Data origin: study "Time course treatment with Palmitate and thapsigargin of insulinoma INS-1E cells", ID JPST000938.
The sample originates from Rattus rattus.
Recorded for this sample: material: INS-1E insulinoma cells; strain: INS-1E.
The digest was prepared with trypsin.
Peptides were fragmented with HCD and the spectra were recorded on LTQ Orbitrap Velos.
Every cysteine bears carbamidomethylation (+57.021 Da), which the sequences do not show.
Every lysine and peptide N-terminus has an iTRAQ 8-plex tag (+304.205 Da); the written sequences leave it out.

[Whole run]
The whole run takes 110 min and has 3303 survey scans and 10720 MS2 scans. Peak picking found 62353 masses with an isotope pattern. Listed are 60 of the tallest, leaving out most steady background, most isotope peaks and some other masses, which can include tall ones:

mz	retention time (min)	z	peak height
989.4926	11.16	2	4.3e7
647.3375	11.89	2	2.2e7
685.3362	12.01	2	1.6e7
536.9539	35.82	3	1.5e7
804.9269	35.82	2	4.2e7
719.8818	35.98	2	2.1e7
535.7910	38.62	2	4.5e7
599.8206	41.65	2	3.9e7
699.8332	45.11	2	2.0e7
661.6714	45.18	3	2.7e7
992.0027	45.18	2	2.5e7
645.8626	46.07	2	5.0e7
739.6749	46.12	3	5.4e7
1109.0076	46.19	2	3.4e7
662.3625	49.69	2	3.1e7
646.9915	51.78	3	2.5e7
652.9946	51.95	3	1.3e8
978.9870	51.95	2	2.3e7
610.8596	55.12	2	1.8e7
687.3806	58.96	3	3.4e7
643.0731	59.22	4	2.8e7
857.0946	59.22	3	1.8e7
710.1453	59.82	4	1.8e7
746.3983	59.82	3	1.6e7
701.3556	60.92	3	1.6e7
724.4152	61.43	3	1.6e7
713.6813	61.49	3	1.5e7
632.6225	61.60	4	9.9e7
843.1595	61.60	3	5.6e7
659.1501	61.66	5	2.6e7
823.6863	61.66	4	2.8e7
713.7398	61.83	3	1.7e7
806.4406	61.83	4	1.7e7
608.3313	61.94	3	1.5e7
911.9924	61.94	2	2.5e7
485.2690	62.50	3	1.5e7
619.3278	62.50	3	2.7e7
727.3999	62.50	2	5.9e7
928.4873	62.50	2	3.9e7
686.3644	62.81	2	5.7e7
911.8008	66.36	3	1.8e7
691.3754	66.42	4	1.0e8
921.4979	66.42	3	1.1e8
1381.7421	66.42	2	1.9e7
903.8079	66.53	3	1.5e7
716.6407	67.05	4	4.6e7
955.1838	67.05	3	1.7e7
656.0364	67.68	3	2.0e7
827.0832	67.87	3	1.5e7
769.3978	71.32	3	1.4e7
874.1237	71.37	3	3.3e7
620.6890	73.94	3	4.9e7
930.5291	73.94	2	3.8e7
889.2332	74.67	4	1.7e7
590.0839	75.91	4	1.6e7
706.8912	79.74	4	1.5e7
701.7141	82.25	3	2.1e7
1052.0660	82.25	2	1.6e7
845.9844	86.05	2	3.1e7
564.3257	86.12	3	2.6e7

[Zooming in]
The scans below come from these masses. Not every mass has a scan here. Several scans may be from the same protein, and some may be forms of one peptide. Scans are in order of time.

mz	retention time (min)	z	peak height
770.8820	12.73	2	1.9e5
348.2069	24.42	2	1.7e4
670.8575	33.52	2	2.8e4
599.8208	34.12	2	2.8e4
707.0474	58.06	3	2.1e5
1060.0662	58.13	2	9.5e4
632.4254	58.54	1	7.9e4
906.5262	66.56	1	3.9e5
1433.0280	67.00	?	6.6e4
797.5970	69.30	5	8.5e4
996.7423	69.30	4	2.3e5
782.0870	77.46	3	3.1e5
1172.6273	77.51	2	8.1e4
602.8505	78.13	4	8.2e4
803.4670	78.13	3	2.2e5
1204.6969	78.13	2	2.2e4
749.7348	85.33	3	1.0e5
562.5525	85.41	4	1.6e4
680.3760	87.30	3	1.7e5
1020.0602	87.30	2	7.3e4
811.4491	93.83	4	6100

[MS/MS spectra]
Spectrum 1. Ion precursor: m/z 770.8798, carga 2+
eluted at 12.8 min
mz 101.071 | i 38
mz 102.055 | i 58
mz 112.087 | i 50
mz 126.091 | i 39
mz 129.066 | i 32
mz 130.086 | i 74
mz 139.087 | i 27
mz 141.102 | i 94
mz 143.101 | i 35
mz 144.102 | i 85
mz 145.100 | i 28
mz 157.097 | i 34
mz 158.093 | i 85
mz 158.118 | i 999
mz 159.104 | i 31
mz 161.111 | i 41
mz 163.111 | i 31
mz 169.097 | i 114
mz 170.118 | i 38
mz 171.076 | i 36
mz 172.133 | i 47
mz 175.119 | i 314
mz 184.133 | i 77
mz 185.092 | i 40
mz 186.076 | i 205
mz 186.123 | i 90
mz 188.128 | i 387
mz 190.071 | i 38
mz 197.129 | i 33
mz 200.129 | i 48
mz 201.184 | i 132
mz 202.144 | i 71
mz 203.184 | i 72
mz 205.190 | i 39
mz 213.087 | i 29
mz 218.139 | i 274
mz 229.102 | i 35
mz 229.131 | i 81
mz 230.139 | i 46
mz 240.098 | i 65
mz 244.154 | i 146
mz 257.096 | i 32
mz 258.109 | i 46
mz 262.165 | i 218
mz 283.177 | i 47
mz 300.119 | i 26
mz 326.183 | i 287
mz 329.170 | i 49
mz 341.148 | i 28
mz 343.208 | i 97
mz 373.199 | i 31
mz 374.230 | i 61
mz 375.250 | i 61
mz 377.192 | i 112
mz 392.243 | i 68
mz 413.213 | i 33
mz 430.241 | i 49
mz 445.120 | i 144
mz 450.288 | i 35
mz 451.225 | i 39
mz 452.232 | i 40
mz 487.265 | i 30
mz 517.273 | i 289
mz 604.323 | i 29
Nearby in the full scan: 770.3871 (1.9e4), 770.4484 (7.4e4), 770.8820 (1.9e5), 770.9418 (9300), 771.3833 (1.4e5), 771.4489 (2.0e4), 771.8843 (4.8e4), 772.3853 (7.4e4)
Candidate: SM[Oxidation]EQLDSSPAR
Certainty: confident, 99%
Protein: DSN1 component of MIS12 kinetochore complex (Dsn1, A0A8I6AFX7, Rattus norvegicus)
Assignments: {"175.119": "y1", "517.273": "y5", "326.183": "y3-NH3", "343.208": "y3", "158.093": "y1-NH3", "229.131": "y2-NH3", "392.243": "b1", "102.055": "imm. E", "112.087": "imm. R-NH3", "430.241": "y4", "101.071": "imm. Q", "413.213": "y4-NH3", "373.199": "y7 2+", "604.323": "b3-CH4SO"}

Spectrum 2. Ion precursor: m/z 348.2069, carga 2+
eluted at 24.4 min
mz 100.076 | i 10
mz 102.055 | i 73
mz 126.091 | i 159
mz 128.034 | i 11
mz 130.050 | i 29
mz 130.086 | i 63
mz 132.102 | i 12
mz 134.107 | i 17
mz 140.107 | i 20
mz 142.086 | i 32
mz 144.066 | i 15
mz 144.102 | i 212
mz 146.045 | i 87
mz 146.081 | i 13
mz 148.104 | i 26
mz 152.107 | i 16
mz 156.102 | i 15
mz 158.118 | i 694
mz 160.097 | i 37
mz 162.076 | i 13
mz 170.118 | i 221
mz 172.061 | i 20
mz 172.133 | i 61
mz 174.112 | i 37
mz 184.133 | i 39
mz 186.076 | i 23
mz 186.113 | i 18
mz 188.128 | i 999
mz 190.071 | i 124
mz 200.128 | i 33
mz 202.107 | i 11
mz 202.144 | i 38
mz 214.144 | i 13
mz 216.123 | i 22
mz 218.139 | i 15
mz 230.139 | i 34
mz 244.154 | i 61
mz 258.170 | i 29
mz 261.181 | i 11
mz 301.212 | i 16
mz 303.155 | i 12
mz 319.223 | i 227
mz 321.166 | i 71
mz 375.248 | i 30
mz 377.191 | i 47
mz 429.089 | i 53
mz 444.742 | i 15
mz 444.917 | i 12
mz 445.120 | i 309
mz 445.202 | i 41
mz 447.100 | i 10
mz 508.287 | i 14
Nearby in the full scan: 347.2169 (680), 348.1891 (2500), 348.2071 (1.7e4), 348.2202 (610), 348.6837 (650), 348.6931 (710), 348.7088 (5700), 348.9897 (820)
Candidate: no reliable match

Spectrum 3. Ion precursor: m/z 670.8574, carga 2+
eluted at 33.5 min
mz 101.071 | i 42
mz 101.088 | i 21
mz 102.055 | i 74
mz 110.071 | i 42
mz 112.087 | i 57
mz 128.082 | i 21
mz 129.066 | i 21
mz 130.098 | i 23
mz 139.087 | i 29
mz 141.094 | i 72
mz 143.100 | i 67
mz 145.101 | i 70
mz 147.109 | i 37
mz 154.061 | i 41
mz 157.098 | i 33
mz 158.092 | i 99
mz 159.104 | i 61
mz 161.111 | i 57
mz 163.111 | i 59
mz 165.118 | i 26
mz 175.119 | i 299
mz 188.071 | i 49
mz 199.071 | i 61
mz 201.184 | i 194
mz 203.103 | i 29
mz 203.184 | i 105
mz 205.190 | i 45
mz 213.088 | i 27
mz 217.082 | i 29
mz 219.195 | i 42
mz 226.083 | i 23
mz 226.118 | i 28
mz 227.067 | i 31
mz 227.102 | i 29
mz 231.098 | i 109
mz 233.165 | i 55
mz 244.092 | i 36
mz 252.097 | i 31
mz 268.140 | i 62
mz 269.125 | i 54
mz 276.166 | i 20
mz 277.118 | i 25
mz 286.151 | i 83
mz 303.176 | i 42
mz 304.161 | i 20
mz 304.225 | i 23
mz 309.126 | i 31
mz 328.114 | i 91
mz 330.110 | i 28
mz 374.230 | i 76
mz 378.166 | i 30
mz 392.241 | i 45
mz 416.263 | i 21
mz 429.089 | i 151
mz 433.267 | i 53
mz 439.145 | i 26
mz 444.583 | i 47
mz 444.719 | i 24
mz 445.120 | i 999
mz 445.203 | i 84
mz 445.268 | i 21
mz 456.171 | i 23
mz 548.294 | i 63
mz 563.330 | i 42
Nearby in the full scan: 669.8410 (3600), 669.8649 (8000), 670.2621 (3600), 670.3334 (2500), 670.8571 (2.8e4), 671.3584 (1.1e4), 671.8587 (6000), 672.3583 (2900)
Candidate: QDTEFIQR
Certainty: tentative, 50%
Runners-up: QDTEFLQR (tentative, 50%)
These differ only by I and L, which have the same mass.
Protein: PNMA family member 2 (Pnma2, D4A068, Rattus norvegicus)
Assignments for the leading candidate: {"175.119": "y1", "158.092": "y1-NH3", "286.151": "y2-NH3", "102.055": "imm. E", "548.294": "b2", "112.087": "imm. R-NH3", "433.267": "b1", "101.071": "imm. Q", "303.176": "y2", "563.330": "y4", "416.263": "y3"}

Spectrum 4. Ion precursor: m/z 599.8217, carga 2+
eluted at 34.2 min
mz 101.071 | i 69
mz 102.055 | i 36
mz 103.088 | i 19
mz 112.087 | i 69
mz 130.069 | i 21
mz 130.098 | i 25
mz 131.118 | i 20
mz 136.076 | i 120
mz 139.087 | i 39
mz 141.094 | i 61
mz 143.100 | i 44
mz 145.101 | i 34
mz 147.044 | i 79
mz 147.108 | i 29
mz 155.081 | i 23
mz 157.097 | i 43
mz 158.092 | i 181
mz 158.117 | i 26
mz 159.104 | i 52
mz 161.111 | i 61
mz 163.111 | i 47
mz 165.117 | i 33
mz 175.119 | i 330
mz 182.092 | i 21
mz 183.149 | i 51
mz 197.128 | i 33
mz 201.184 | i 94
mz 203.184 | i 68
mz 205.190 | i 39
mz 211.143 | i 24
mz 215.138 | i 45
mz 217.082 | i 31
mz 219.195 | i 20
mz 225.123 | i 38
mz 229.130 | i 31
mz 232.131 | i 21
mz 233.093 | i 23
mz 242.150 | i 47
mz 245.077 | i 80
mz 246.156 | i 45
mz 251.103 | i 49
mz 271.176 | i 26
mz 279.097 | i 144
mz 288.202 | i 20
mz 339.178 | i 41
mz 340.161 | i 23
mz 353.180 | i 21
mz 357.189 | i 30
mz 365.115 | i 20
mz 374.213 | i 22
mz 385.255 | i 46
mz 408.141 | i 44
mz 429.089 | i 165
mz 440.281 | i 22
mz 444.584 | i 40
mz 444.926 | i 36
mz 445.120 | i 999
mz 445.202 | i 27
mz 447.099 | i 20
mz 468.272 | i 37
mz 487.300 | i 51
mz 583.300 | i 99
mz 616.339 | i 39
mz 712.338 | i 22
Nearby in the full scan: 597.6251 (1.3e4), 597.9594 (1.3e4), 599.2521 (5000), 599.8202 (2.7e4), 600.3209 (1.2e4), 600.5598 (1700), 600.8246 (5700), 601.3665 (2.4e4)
Candidate: YDELQAR
Certainty: confident, 99%
Protein: Golgin A3 (Golga3, D3ZLD5, Rattus norvegicus)
Assignments: {"175.119": "y1", "158.092": "y1-NH3", "136.076": "imm. Y", "583.300": "b2", "101.071": "imm. Q", "112.087": "imm. R-NH3", "487.300": "y4", "246.156": "y2", "616.339": "y5", "468.272": "b1", "102.055": "imm. E", "229.130": "y2-NH3", "357.189": "y3-NH3", "440.281": "a1", "712.338": "b3", "374.213": "y3"}

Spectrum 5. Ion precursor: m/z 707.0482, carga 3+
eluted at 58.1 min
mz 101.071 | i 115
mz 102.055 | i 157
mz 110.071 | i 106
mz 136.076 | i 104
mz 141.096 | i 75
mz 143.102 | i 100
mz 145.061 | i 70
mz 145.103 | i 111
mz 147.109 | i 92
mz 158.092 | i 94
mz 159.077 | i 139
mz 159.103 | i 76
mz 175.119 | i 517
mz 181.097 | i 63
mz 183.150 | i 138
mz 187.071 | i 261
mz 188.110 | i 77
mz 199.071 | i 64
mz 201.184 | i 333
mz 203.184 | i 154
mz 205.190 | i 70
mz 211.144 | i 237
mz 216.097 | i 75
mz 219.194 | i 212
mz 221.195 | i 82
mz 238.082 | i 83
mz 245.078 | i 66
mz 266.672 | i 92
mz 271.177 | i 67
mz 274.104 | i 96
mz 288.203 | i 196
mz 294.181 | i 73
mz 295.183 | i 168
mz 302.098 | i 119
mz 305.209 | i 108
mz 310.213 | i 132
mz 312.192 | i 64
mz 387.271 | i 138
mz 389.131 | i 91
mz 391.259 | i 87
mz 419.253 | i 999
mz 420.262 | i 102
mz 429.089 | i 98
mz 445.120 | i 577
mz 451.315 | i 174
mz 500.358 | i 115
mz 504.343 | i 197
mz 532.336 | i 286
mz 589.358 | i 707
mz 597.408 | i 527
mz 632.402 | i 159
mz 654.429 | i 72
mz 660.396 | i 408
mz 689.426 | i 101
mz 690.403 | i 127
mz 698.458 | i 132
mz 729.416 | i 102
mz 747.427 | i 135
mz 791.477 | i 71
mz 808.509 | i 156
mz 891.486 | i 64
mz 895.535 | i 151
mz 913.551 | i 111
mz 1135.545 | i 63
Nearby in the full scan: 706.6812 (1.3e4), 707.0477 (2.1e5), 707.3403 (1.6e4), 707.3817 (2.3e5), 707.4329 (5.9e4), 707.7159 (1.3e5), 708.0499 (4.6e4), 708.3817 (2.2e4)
Candidate: NLGASSGEDASQTPLVLR
Certainty: confident, 99%
Protein: KIAA1671 homolog (Kiaa1671, A0A0G2JZ88, Rattus norvegicus)
Assignments: {"419.253": "b1", "589.358": "b3", "597.408": "y5", "175.119": "y1", "660.396": "b4", "532.336": "b2", "187.071": "int GE", "211.144": "int PL", "504.343": "a2", "288.203": "y2", "632.402": "a4", "102.055": "imm. E", "808.509": "y7-H2O", "895.535": "y8-H2O", "159.077": "int AS", "387.271": "y3", "183.150": "int PL-CO", "747.427": "b5", "310.213": "int PLV", "698.458": "y6", "302.098": "int GED", "101.071": "imm. Q", "500.358": "y4", "913.551": "y8", "305.209": "whole tag", "729.416": "b5-H2O", "420.262": "b1 isotope", "274.104": "int SGE", "158.092": "y1-NH3", "389.131": "int SGED", "391.259": "a1", "216.097": "int SQ", "294.181": "int TPL-H2O", "145.061": "int SG", "271.177": "y2-NH3", "245.078": "int ED", "312.192": "int TPL", "891.486": "b7", "1135.545": "b9"}

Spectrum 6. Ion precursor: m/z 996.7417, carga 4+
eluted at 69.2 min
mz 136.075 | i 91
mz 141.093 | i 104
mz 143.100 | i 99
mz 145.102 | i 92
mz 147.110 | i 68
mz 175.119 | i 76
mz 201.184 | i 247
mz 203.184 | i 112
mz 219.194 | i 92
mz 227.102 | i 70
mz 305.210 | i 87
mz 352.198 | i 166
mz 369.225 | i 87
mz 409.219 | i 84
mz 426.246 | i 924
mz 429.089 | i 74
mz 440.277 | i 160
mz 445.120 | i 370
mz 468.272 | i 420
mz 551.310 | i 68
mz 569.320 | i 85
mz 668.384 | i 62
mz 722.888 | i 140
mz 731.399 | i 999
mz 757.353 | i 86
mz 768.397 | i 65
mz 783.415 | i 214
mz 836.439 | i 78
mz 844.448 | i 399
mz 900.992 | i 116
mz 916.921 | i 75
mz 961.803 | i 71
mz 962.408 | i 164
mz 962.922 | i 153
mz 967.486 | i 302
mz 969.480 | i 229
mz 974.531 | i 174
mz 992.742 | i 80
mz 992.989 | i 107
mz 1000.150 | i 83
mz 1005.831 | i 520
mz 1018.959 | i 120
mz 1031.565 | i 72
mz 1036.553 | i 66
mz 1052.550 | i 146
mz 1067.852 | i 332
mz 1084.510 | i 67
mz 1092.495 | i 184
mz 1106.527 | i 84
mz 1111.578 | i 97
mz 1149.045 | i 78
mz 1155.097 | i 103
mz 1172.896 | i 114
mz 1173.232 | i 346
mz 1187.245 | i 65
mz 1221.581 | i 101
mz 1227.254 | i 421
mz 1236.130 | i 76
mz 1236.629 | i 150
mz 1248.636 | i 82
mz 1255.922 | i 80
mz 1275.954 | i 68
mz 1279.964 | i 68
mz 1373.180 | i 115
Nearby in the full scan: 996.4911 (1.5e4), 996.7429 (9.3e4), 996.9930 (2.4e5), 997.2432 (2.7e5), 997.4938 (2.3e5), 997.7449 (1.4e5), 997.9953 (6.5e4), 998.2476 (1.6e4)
Candidate: YTVDADDRSGEYSCIFLPEPVGRGNINVEGPPR
Certainty: confident, 99%
Protein: Basigin (Bsg, P26453, Rattus norvegicus)
Assignments: {"731.399": "y14 2+", "426.246": "y4", "1005.831": "y27 3+", "468.272": "b1", "844.448": "y16 2+", "1173.232": "y32 3+ isotope", "1067.852": "y29 3+", "967.486": "y26 3+", "969.480": "b6", "783.415": "b4", "1092.495": "b16 2+", "974.531": "y18 2+", "352.198": "y3-NH3", "962.408": "b14 2+", "440.277": "a1", "962.922": "b14 2+ isotope", "1236.629": "y22 2+ isotope", "1052.550": "y10", "722.888": "y14-NH3 2+", "1018.959": "b15 2+", "900.992": "y17 2+", "1172.896": "y32 3+", "136.075": "imm. Y", "305.210": "whole tag", "369.225": "y3", "757.353": "b11 2+", "569.320": "b2", "409.219": "y4-NH3", "1248.636": "y12-NH3", "836.439": "b5-H2O", "1149.045": "b17 2+", "175.119": "y1", "1236.130": "y22 2+", "227.102": "int PE", "551.310": "b2-H2O", "1084.510": "b7", "768.397": "y7", "668.384": "b3"}

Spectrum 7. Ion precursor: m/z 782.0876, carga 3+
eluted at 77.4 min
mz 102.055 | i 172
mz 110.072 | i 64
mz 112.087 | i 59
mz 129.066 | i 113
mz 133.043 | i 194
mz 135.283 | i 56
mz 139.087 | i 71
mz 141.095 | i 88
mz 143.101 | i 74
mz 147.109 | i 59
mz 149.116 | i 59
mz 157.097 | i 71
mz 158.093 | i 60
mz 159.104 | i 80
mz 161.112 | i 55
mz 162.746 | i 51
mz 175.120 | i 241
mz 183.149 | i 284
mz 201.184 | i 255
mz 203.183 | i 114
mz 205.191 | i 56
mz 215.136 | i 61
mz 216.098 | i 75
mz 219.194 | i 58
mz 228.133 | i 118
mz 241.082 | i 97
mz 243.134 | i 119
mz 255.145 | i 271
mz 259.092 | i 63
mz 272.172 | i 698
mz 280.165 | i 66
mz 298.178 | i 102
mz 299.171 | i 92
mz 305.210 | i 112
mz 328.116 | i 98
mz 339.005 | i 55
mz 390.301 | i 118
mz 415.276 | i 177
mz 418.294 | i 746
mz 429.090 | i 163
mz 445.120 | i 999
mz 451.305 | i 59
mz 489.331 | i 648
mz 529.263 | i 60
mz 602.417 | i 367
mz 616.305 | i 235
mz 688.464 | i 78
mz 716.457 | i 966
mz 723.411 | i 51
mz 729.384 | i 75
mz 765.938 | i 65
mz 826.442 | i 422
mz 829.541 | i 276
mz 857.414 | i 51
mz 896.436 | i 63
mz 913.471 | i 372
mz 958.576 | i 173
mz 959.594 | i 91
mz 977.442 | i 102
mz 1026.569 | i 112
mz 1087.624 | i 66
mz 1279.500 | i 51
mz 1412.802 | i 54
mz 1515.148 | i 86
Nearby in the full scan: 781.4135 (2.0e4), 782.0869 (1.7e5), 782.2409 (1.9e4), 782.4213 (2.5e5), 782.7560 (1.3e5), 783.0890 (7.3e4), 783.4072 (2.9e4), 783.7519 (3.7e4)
Candidate: IALNLEECALSPISQEPR
Certainty: confident, 99%
Protein: Opioid growth factor receptor (Ogfr, Q9QXY4, Rattus norvegicus)
Assignments: {"716.457": "b4", "418.294": "b1", "272.172": "y2", "489.331": "b2", "826.442": "y7", "913.471": "y8", "602.417": "b3", "829.541": "b5", "255.145": "y2-NH3", "175.120": "y1", "616.305": "y5", "133.043": "imm. C(cam)", "958.576": "b6", "102.055": "imm. E", "243.134": "int LE", "228.133": "int LN", "390.301": "a1", "305.210": "whole tag", "1026.569": "y9", "298.178": "int LSP", "241.082": "int EE-H2O", "299.171": "int ALN", "959.594": "b6 isotope", "688.464": "a4", "216.098": "int SQ", "729.384": "y6", "1087.624": "b7", "280.165": "int LSP-H2O", "259.092": "int EE", "896.436": "y8-NH3", "215.136": "int LE-CO", "158.093": "y1-NH3", "529.263": "y4", "112.087": "imm. R-NH3"}

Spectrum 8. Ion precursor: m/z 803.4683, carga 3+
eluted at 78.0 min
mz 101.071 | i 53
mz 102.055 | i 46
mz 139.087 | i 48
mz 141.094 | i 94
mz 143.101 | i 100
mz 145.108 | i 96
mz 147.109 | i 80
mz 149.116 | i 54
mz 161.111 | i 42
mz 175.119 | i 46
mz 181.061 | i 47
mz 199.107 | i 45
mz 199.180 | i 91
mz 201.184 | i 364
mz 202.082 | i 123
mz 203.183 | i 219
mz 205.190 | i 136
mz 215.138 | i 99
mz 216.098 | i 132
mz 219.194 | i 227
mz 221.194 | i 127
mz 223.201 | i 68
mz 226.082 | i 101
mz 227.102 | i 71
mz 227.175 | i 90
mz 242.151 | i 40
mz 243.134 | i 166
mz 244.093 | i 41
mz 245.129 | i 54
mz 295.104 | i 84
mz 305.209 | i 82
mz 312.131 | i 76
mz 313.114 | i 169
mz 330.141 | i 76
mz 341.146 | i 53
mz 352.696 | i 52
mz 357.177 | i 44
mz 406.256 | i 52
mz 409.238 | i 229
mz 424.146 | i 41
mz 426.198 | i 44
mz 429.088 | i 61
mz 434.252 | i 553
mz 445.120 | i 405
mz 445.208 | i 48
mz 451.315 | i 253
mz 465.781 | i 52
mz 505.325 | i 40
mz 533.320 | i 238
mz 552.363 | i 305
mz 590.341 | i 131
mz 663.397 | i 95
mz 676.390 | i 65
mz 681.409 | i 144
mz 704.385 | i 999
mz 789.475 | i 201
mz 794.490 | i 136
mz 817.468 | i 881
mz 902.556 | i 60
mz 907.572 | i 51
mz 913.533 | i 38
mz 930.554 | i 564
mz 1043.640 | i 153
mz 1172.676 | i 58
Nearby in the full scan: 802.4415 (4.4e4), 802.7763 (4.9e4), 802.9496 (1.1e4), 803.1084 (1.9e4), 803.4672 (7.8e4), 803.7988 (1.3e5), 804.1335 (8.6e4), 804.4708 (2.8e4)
Candidate: EVGNLLLENSQLLETK
Certainty: confident, 99%
Protein: C-Jun-amino-terminal kinase-interacting protein 3 (Mapk8ip3, E9PSK7, Rattus norvegicus)
Assignments: {"704.385": "b4", "817.468": "b5", "930.554": "b6", "434.252": "b1", "552.363": "y2", "451.315": "y1", "533.320": "b2", "789.475": "a5", "243.134": "int LE", "1043.640": "b7", "681.409": "y3", "794.490": "y4", "216.098": "int SQ", "590.341": "b3", "202.082": "int NS", "226.082": "int EN-H2O", "215.138": "int LE-CO", "663.397": "y3-H2O", "199.180": "int LL-CO", "227.175": "int LL", "305.209": "whole tag", "330.141": "int NSQ", "312.131": "int NSQ-H2O", "676.390": "a4", "902.556": "a6", "1172.676": "b8", "101.071": "imm. Q", "406.256": "a1", "907.572": "y5", "102.055": "imm. E", "357.177": "int LEN", "244.093": "int EN", "242.151": "int QL", "505.325": "a2", "913.533": "b6-NH3"}

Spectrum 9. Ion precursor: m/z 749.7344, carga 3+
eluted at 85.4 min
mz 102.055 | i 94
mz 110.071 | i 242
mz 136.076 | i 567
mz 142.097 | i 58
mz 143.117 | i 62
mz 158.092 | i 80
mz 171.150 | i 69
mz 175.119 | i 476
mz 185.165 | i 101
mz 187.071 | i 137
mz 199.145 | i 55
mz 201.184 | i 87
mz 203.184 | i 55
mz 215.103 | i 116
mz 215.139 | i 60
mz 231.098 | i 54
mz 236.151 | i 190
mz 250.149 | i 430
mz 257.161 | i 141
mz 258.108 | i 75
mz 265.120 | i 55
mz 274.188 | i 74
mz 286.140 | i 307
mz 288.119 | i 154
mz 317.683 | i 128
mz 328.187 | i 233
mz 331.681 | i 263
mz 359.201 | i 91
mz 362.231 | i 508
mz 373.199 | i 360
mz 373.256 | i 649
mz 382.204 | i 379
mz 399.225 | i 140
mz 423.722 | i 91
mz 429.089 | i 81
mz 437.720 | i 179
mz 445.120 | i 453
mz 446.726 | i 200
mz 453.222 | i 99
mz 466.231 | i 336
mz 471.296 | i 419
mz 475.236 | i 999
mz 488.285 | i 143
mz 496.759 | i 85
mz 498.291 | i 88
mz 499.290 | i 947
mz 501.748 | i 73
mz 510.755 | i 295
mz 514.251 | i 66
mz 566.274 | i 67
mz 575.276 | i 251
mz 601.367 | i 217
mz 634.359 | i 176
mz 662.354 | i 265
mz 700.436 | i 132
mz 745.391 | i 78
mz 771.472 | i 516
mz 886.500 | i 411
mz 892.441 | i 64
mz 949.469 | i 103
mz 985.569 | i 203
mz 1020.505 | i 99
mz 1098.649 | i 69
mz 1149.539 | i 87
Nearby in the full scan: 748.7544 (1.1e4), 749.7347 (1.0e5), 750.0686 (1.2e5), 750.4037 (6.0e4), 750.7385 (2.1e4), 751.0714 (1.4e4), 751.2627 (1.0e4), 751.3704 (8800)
Candidate: GHYTEGAELVDAVLDVVR
Certainty: confident, 99%
Protein: a variant or close relative of Tubulin beta-4B chain (Tubb4b, Q6P9T8, Rattus norvegicus)
Assignments: {"475.236": "b6 2+", "499.290": "b2", "373.256": "y3", "136.076": "imm. Y", "771.472": "y7", "362.231": "b1", "175.119": "y1", "250.149": "b2 2+", "471.296": "a2", "886.500": "y8", "382.204": "b4 2+", "373.199": "b4-H2O 2+", "466.231": "b6-H2O 2+", "286.140": "int VDA", "510.755": "b7 2+", "662.354": "b3", "331.681": "b3 2+", "575.276": "b8 2+", "110.071": "imm. H", "328.187": "int LVD", "601.367": "y5", "985.569": "y9", "446.726": "b5 2+", "437.720": "b5-H2O 2+", "634.359": "a3", "288.119": "int TEG", "488.285": "y4", "257.161": "y2-NH3", "399.225": "int LVDA", "187.071": "int EG", "700.436": "y6", "215.103": "int VD", "949.469": "b6", "1020.505": "b7", "102.055": "imm. E", "1149.539": "b8", "158.092": "y1-NH3", "745.391": "b4-H2O", "258.108": "int EGA", "274.188": "y2", "501.748": "b7-H2O 2+", "171.150": "int VV-CO", "1098.649": "y10", "566.274": "b8-H2O 2+", "892.441": "b5", "265.120": "int YT", "199.145": "int VV", "231.098": "int TE"}

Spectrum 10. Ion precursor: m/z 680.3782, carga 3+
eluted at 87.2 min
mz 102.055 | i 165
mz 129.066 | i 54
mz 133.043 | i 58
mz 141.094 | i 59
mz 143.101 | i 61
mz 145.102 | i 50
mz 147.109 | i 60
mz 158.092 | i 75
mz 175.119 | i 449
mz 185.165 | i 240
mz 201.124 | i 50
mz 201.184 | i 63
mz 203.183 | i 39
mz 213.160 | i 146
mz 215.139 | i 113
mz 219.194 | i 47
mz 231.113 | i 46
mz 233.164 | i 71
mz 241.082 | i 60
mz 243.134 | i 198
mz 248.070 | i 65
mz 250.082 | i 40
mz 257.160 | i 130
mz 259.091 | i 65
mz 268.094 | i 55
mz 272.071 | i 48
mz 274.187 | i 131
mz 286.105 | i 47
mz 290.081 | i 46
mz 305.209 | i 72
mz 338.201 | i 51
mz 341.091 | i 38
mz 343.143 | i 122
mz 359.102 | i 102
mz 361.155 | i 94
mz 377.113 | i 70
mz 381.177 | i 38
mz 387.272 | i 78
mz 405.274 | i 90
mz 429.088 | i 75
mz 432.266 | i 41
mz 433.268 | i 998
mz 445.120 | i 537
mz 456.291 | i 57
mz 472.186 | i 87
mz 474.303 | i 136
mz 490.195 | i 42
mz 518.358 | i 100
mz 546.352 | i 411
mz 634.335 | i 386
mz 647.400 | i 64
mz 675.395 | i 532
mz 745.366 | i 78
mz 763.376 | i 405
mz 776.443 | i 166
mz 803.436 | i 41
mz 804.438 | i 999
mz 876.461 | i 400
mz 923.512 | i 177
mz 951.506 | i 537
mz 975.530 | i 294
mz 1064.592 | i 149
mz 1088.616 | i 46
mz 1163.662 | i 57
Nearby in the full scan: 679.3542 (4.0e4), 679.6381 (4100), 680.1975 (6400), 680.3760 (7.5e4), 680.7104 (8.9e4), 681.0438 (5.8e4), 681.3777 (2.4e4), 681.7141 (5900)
Candidate: QLEEFIVIECSIVR
Certainty: confident, 99%
Protein: 60S ribosomal export protein NMD3 (Nmd3, F6PUQ7, Rattus norvegicus)
Assignments: {"804.438": "b4", "433.268": "b1", "951.506": "b5", "675.395": "b3", "175.119": "y1", "546.352": "b2", "763.376": "y6", "876.461": "y7", "634.335": "y5", "975.530": "y8", "185.165": "int IV-CO", "243.134": "int LE", "923.512": "a5", "776.443": "a4", "102.055": "imm. E", "1064.592": "b6", "213.160": "int IV", "474.303": "y4", "274.187": "y2", "257.160": "y2-NH3", "343.143": "int CSI-H2O", "215.139": "int LE-CO", "359.102": "int ECS-H2O", "518.358": "a2", "361.155": "int CSI", "405.274": "a1", "745.366": "y6-H2O", "387.272": "y3", "158.092": "y1-NH3", "305.209": "whole tag", "377.113": "int ECS", "259.091": "int EE", "248.070": "int CS", "647.400": "a3", "241.082": "int EE-H2O", "133.043": "imm. C(cam)", "1163.662": "b7", "456.291": "y4-H2O", "201.124": "int SI", "272.071": "int EC-H2O", "1088.616": "y9", "290.081": "int EC", "490.195": "int IECS"}

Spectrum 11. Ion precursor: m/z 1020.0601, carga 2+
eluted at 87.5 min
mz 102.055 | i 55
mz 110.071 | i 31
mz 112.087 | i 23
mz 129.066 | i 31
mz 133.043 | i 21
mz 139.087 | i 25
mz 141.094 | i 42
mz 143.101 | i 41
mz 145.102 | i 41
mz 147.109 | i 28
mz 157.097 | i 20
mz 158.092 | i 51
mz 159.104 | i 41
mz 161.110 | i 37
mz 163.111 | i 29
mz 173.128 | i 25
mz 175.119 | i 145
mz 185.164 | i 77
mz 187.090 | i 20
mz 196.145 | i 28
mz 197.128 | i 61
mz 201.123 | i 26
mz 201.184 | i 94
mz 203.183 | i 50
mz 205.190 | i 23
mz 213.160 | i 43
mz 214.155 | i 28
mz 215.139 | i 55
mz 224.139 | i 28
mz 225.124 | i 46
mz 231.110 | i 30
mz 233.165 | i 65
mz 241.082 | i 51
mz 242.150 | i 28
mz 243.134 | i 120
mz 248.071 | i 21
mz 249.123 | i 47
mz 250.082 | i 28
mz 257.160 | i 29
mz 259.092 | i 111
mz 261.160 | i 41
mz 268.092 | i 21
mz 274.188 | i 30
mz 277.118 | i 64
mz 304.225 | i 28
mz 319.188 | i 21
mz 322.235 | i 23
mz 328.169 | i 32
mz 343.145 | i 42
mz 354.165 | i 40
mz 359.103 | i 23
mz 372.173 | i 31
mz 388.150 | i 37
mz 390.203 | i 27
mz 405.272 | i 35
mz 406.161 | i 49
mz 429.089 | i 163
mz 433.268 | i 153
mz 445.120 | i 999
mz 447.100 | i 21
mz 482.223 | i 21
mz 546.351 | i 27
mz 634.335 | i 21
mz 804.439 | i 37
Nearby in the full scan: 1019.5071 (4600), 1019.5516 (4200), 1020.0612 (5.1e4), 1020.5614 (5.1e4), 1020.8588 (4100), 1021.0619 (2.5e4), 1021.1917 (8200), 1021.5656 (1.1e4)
Same neutral mass as scan 10, in a different charge state and at about the same time. Shared peaks include that scan's b1, b2, b4, y1, y2 and y5.
Candidate: QLEEFIVIECSIVR
Certainty: fairly confident, 90%
Protein: 60S ribosomal export protein NMD3 (Nmd3, F6PUQ7, Rattus norvegicus)
Assignments: {"433.268": "b1", "175.119": "y1", "102.055": "imm. E", "158.092": "y1-NH3", "804.439": "b4", "405.272": "a1", "274.188": "y2", "257.160": "y2-NH3", "546.351": "b2", "112.087": "imm. R-NH3", "634.335": "y5", "133.043": "imm. C(cam)"}

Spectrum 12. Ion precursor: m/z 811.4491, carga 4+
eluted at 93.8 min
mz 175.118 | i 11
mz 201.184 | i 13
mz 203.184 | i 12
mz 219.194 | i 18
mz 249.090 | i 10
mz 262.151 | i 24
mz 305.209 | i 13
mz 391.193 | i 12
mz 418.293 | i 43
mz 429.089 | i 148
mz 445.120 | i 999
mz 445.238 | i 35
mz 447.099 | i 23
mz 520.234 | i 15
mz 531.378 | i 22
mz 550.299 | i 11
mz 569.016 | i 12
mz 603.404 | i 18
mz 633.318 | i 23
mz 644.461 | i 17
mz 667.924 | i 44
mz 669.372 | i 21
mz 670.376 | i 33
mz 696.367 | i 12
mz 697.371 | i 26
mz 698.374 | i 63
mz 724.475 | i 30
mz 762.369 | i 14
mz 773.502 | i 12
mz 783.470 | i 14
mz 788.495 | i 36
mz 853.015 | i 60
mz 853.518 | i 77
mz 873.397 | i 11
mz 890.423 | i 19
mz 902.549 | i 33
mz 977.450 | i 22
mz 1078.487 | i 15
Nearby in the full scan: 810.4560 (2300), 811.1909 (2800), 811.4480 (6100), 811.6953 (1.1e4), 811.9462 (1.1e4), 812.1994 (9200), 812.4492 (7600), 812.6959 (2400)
Candidate: ILLEKELQEVITM[Oxidation]TSQELEESR
Certainty: confident, 99%
Protein: Golgin A3 (Golga3, D3ZLD5, Rattus norvegicus)
Assignments: {"853.518": "b9 2+ isotope", "853.015": "b9 2+", "667.924": "b6 2+", "418.293": "b1", "788.495": "b8 2+", "902.549": "b10 2+", "724.475": "b7 2+", "262.151": "y2", "633.318": "y5", "531.378": "b2", "977.450": "y8", "890.423": "y7", "603.404": "b5 2+", "644.461": "b3", "1078.487": "y9", "520.234": "y4", "762.369": "y6", "305.209": "whole tag", "773.502": "b4", "391.193": "y3", "873.397": "y7-NH3", "175.118": "y1"}

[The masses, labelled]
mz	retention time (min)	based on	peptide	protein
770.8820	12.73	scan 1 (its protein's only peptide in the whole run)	SM[Oxidation]EQLDSSPAR	Dsn1 (rests on one peptide)
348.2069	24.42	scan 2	no label	-
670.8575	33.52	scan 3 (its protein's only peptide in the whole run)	QDTEFIQR (I or L uncertain)	Pnma2 (rests on one peptide)
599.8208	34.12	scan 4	YDELQAR	Golga3
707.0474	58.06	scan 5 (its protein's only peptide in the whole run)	NLGASSGEDASQTPLVLR	KIAA1671 homolog (A0A0G2JZ88) (rests on one peptide)
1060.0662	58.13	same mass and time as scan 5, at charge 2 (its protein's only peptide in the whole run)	NLGASSGEDASQTPLVLR	KIAA1671 homolog (A0A0G2JZ88) (rests on one peptide)
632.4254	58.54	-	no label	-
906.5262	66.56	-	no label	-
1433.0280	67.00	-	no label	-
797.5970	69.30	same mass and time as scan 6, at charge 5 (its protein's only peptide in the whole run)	YTVDADDRSGEYSCIFLPEPVGRGNINVEGPPR	Bsg (rests on one peptide)
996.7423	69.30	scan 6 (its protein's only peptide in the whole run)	YTVDADDRSGEYSCIFLPEPVGRGNINVEGPPR	Bsg (rests on one peptide)
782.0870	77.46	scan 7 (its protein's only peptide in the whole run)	IALNLEECALSPISQEPR	Ogfr (rests on one peptide)
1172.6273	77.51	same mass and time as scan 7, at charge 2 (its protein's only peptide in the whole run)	IALNLEECALSPISQEPR	Ogfr (rests on one peptide)
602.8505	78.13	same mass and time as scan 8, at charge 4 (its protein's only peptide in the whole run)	EVGNLLLENSQLLETK	Mapk8ip3 (rests on one peptide)
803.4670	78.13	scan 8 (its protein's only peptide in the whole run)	EVGNLLLENSQLLETK	Mapk8ip3 (rests on one peptide)
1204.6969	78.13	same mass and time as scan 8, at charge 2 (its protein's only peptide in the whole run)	EVGNLLLENSQLLETK	Mapk8ip3 (rests on one peptide)
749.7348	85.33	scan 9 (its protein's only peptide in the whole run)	GHYTEGAELVDAVLDVVR	a variant or close relative of Tubb4b (rests on one peptide)
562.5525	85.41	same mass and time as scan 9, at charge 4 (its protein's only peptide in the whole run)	GHYTEGAELVDAVLDVVR	a variant or close relative of Tubb4b (rests on one peptide)
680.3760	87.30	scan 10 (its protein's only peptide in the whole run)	QLEEFIVIECSIVR	Nmd3 (rests on one peptide)
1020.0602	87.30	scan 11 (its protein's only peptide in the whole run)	QLEEFIVIECSIVR	Nmd3 (rests on one peptide)
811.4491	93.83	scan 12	ILLEKELQEVITM[Oxidation]TSQELEESR	Golga3

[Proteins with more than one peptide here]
- Scans 4 and 12: 2 peptides of Golgin A3 (Golga3, D3ZLD5, Rattus norvegicus). These scans cover residues 743-749 and 1055-1076 of its 1487 residues.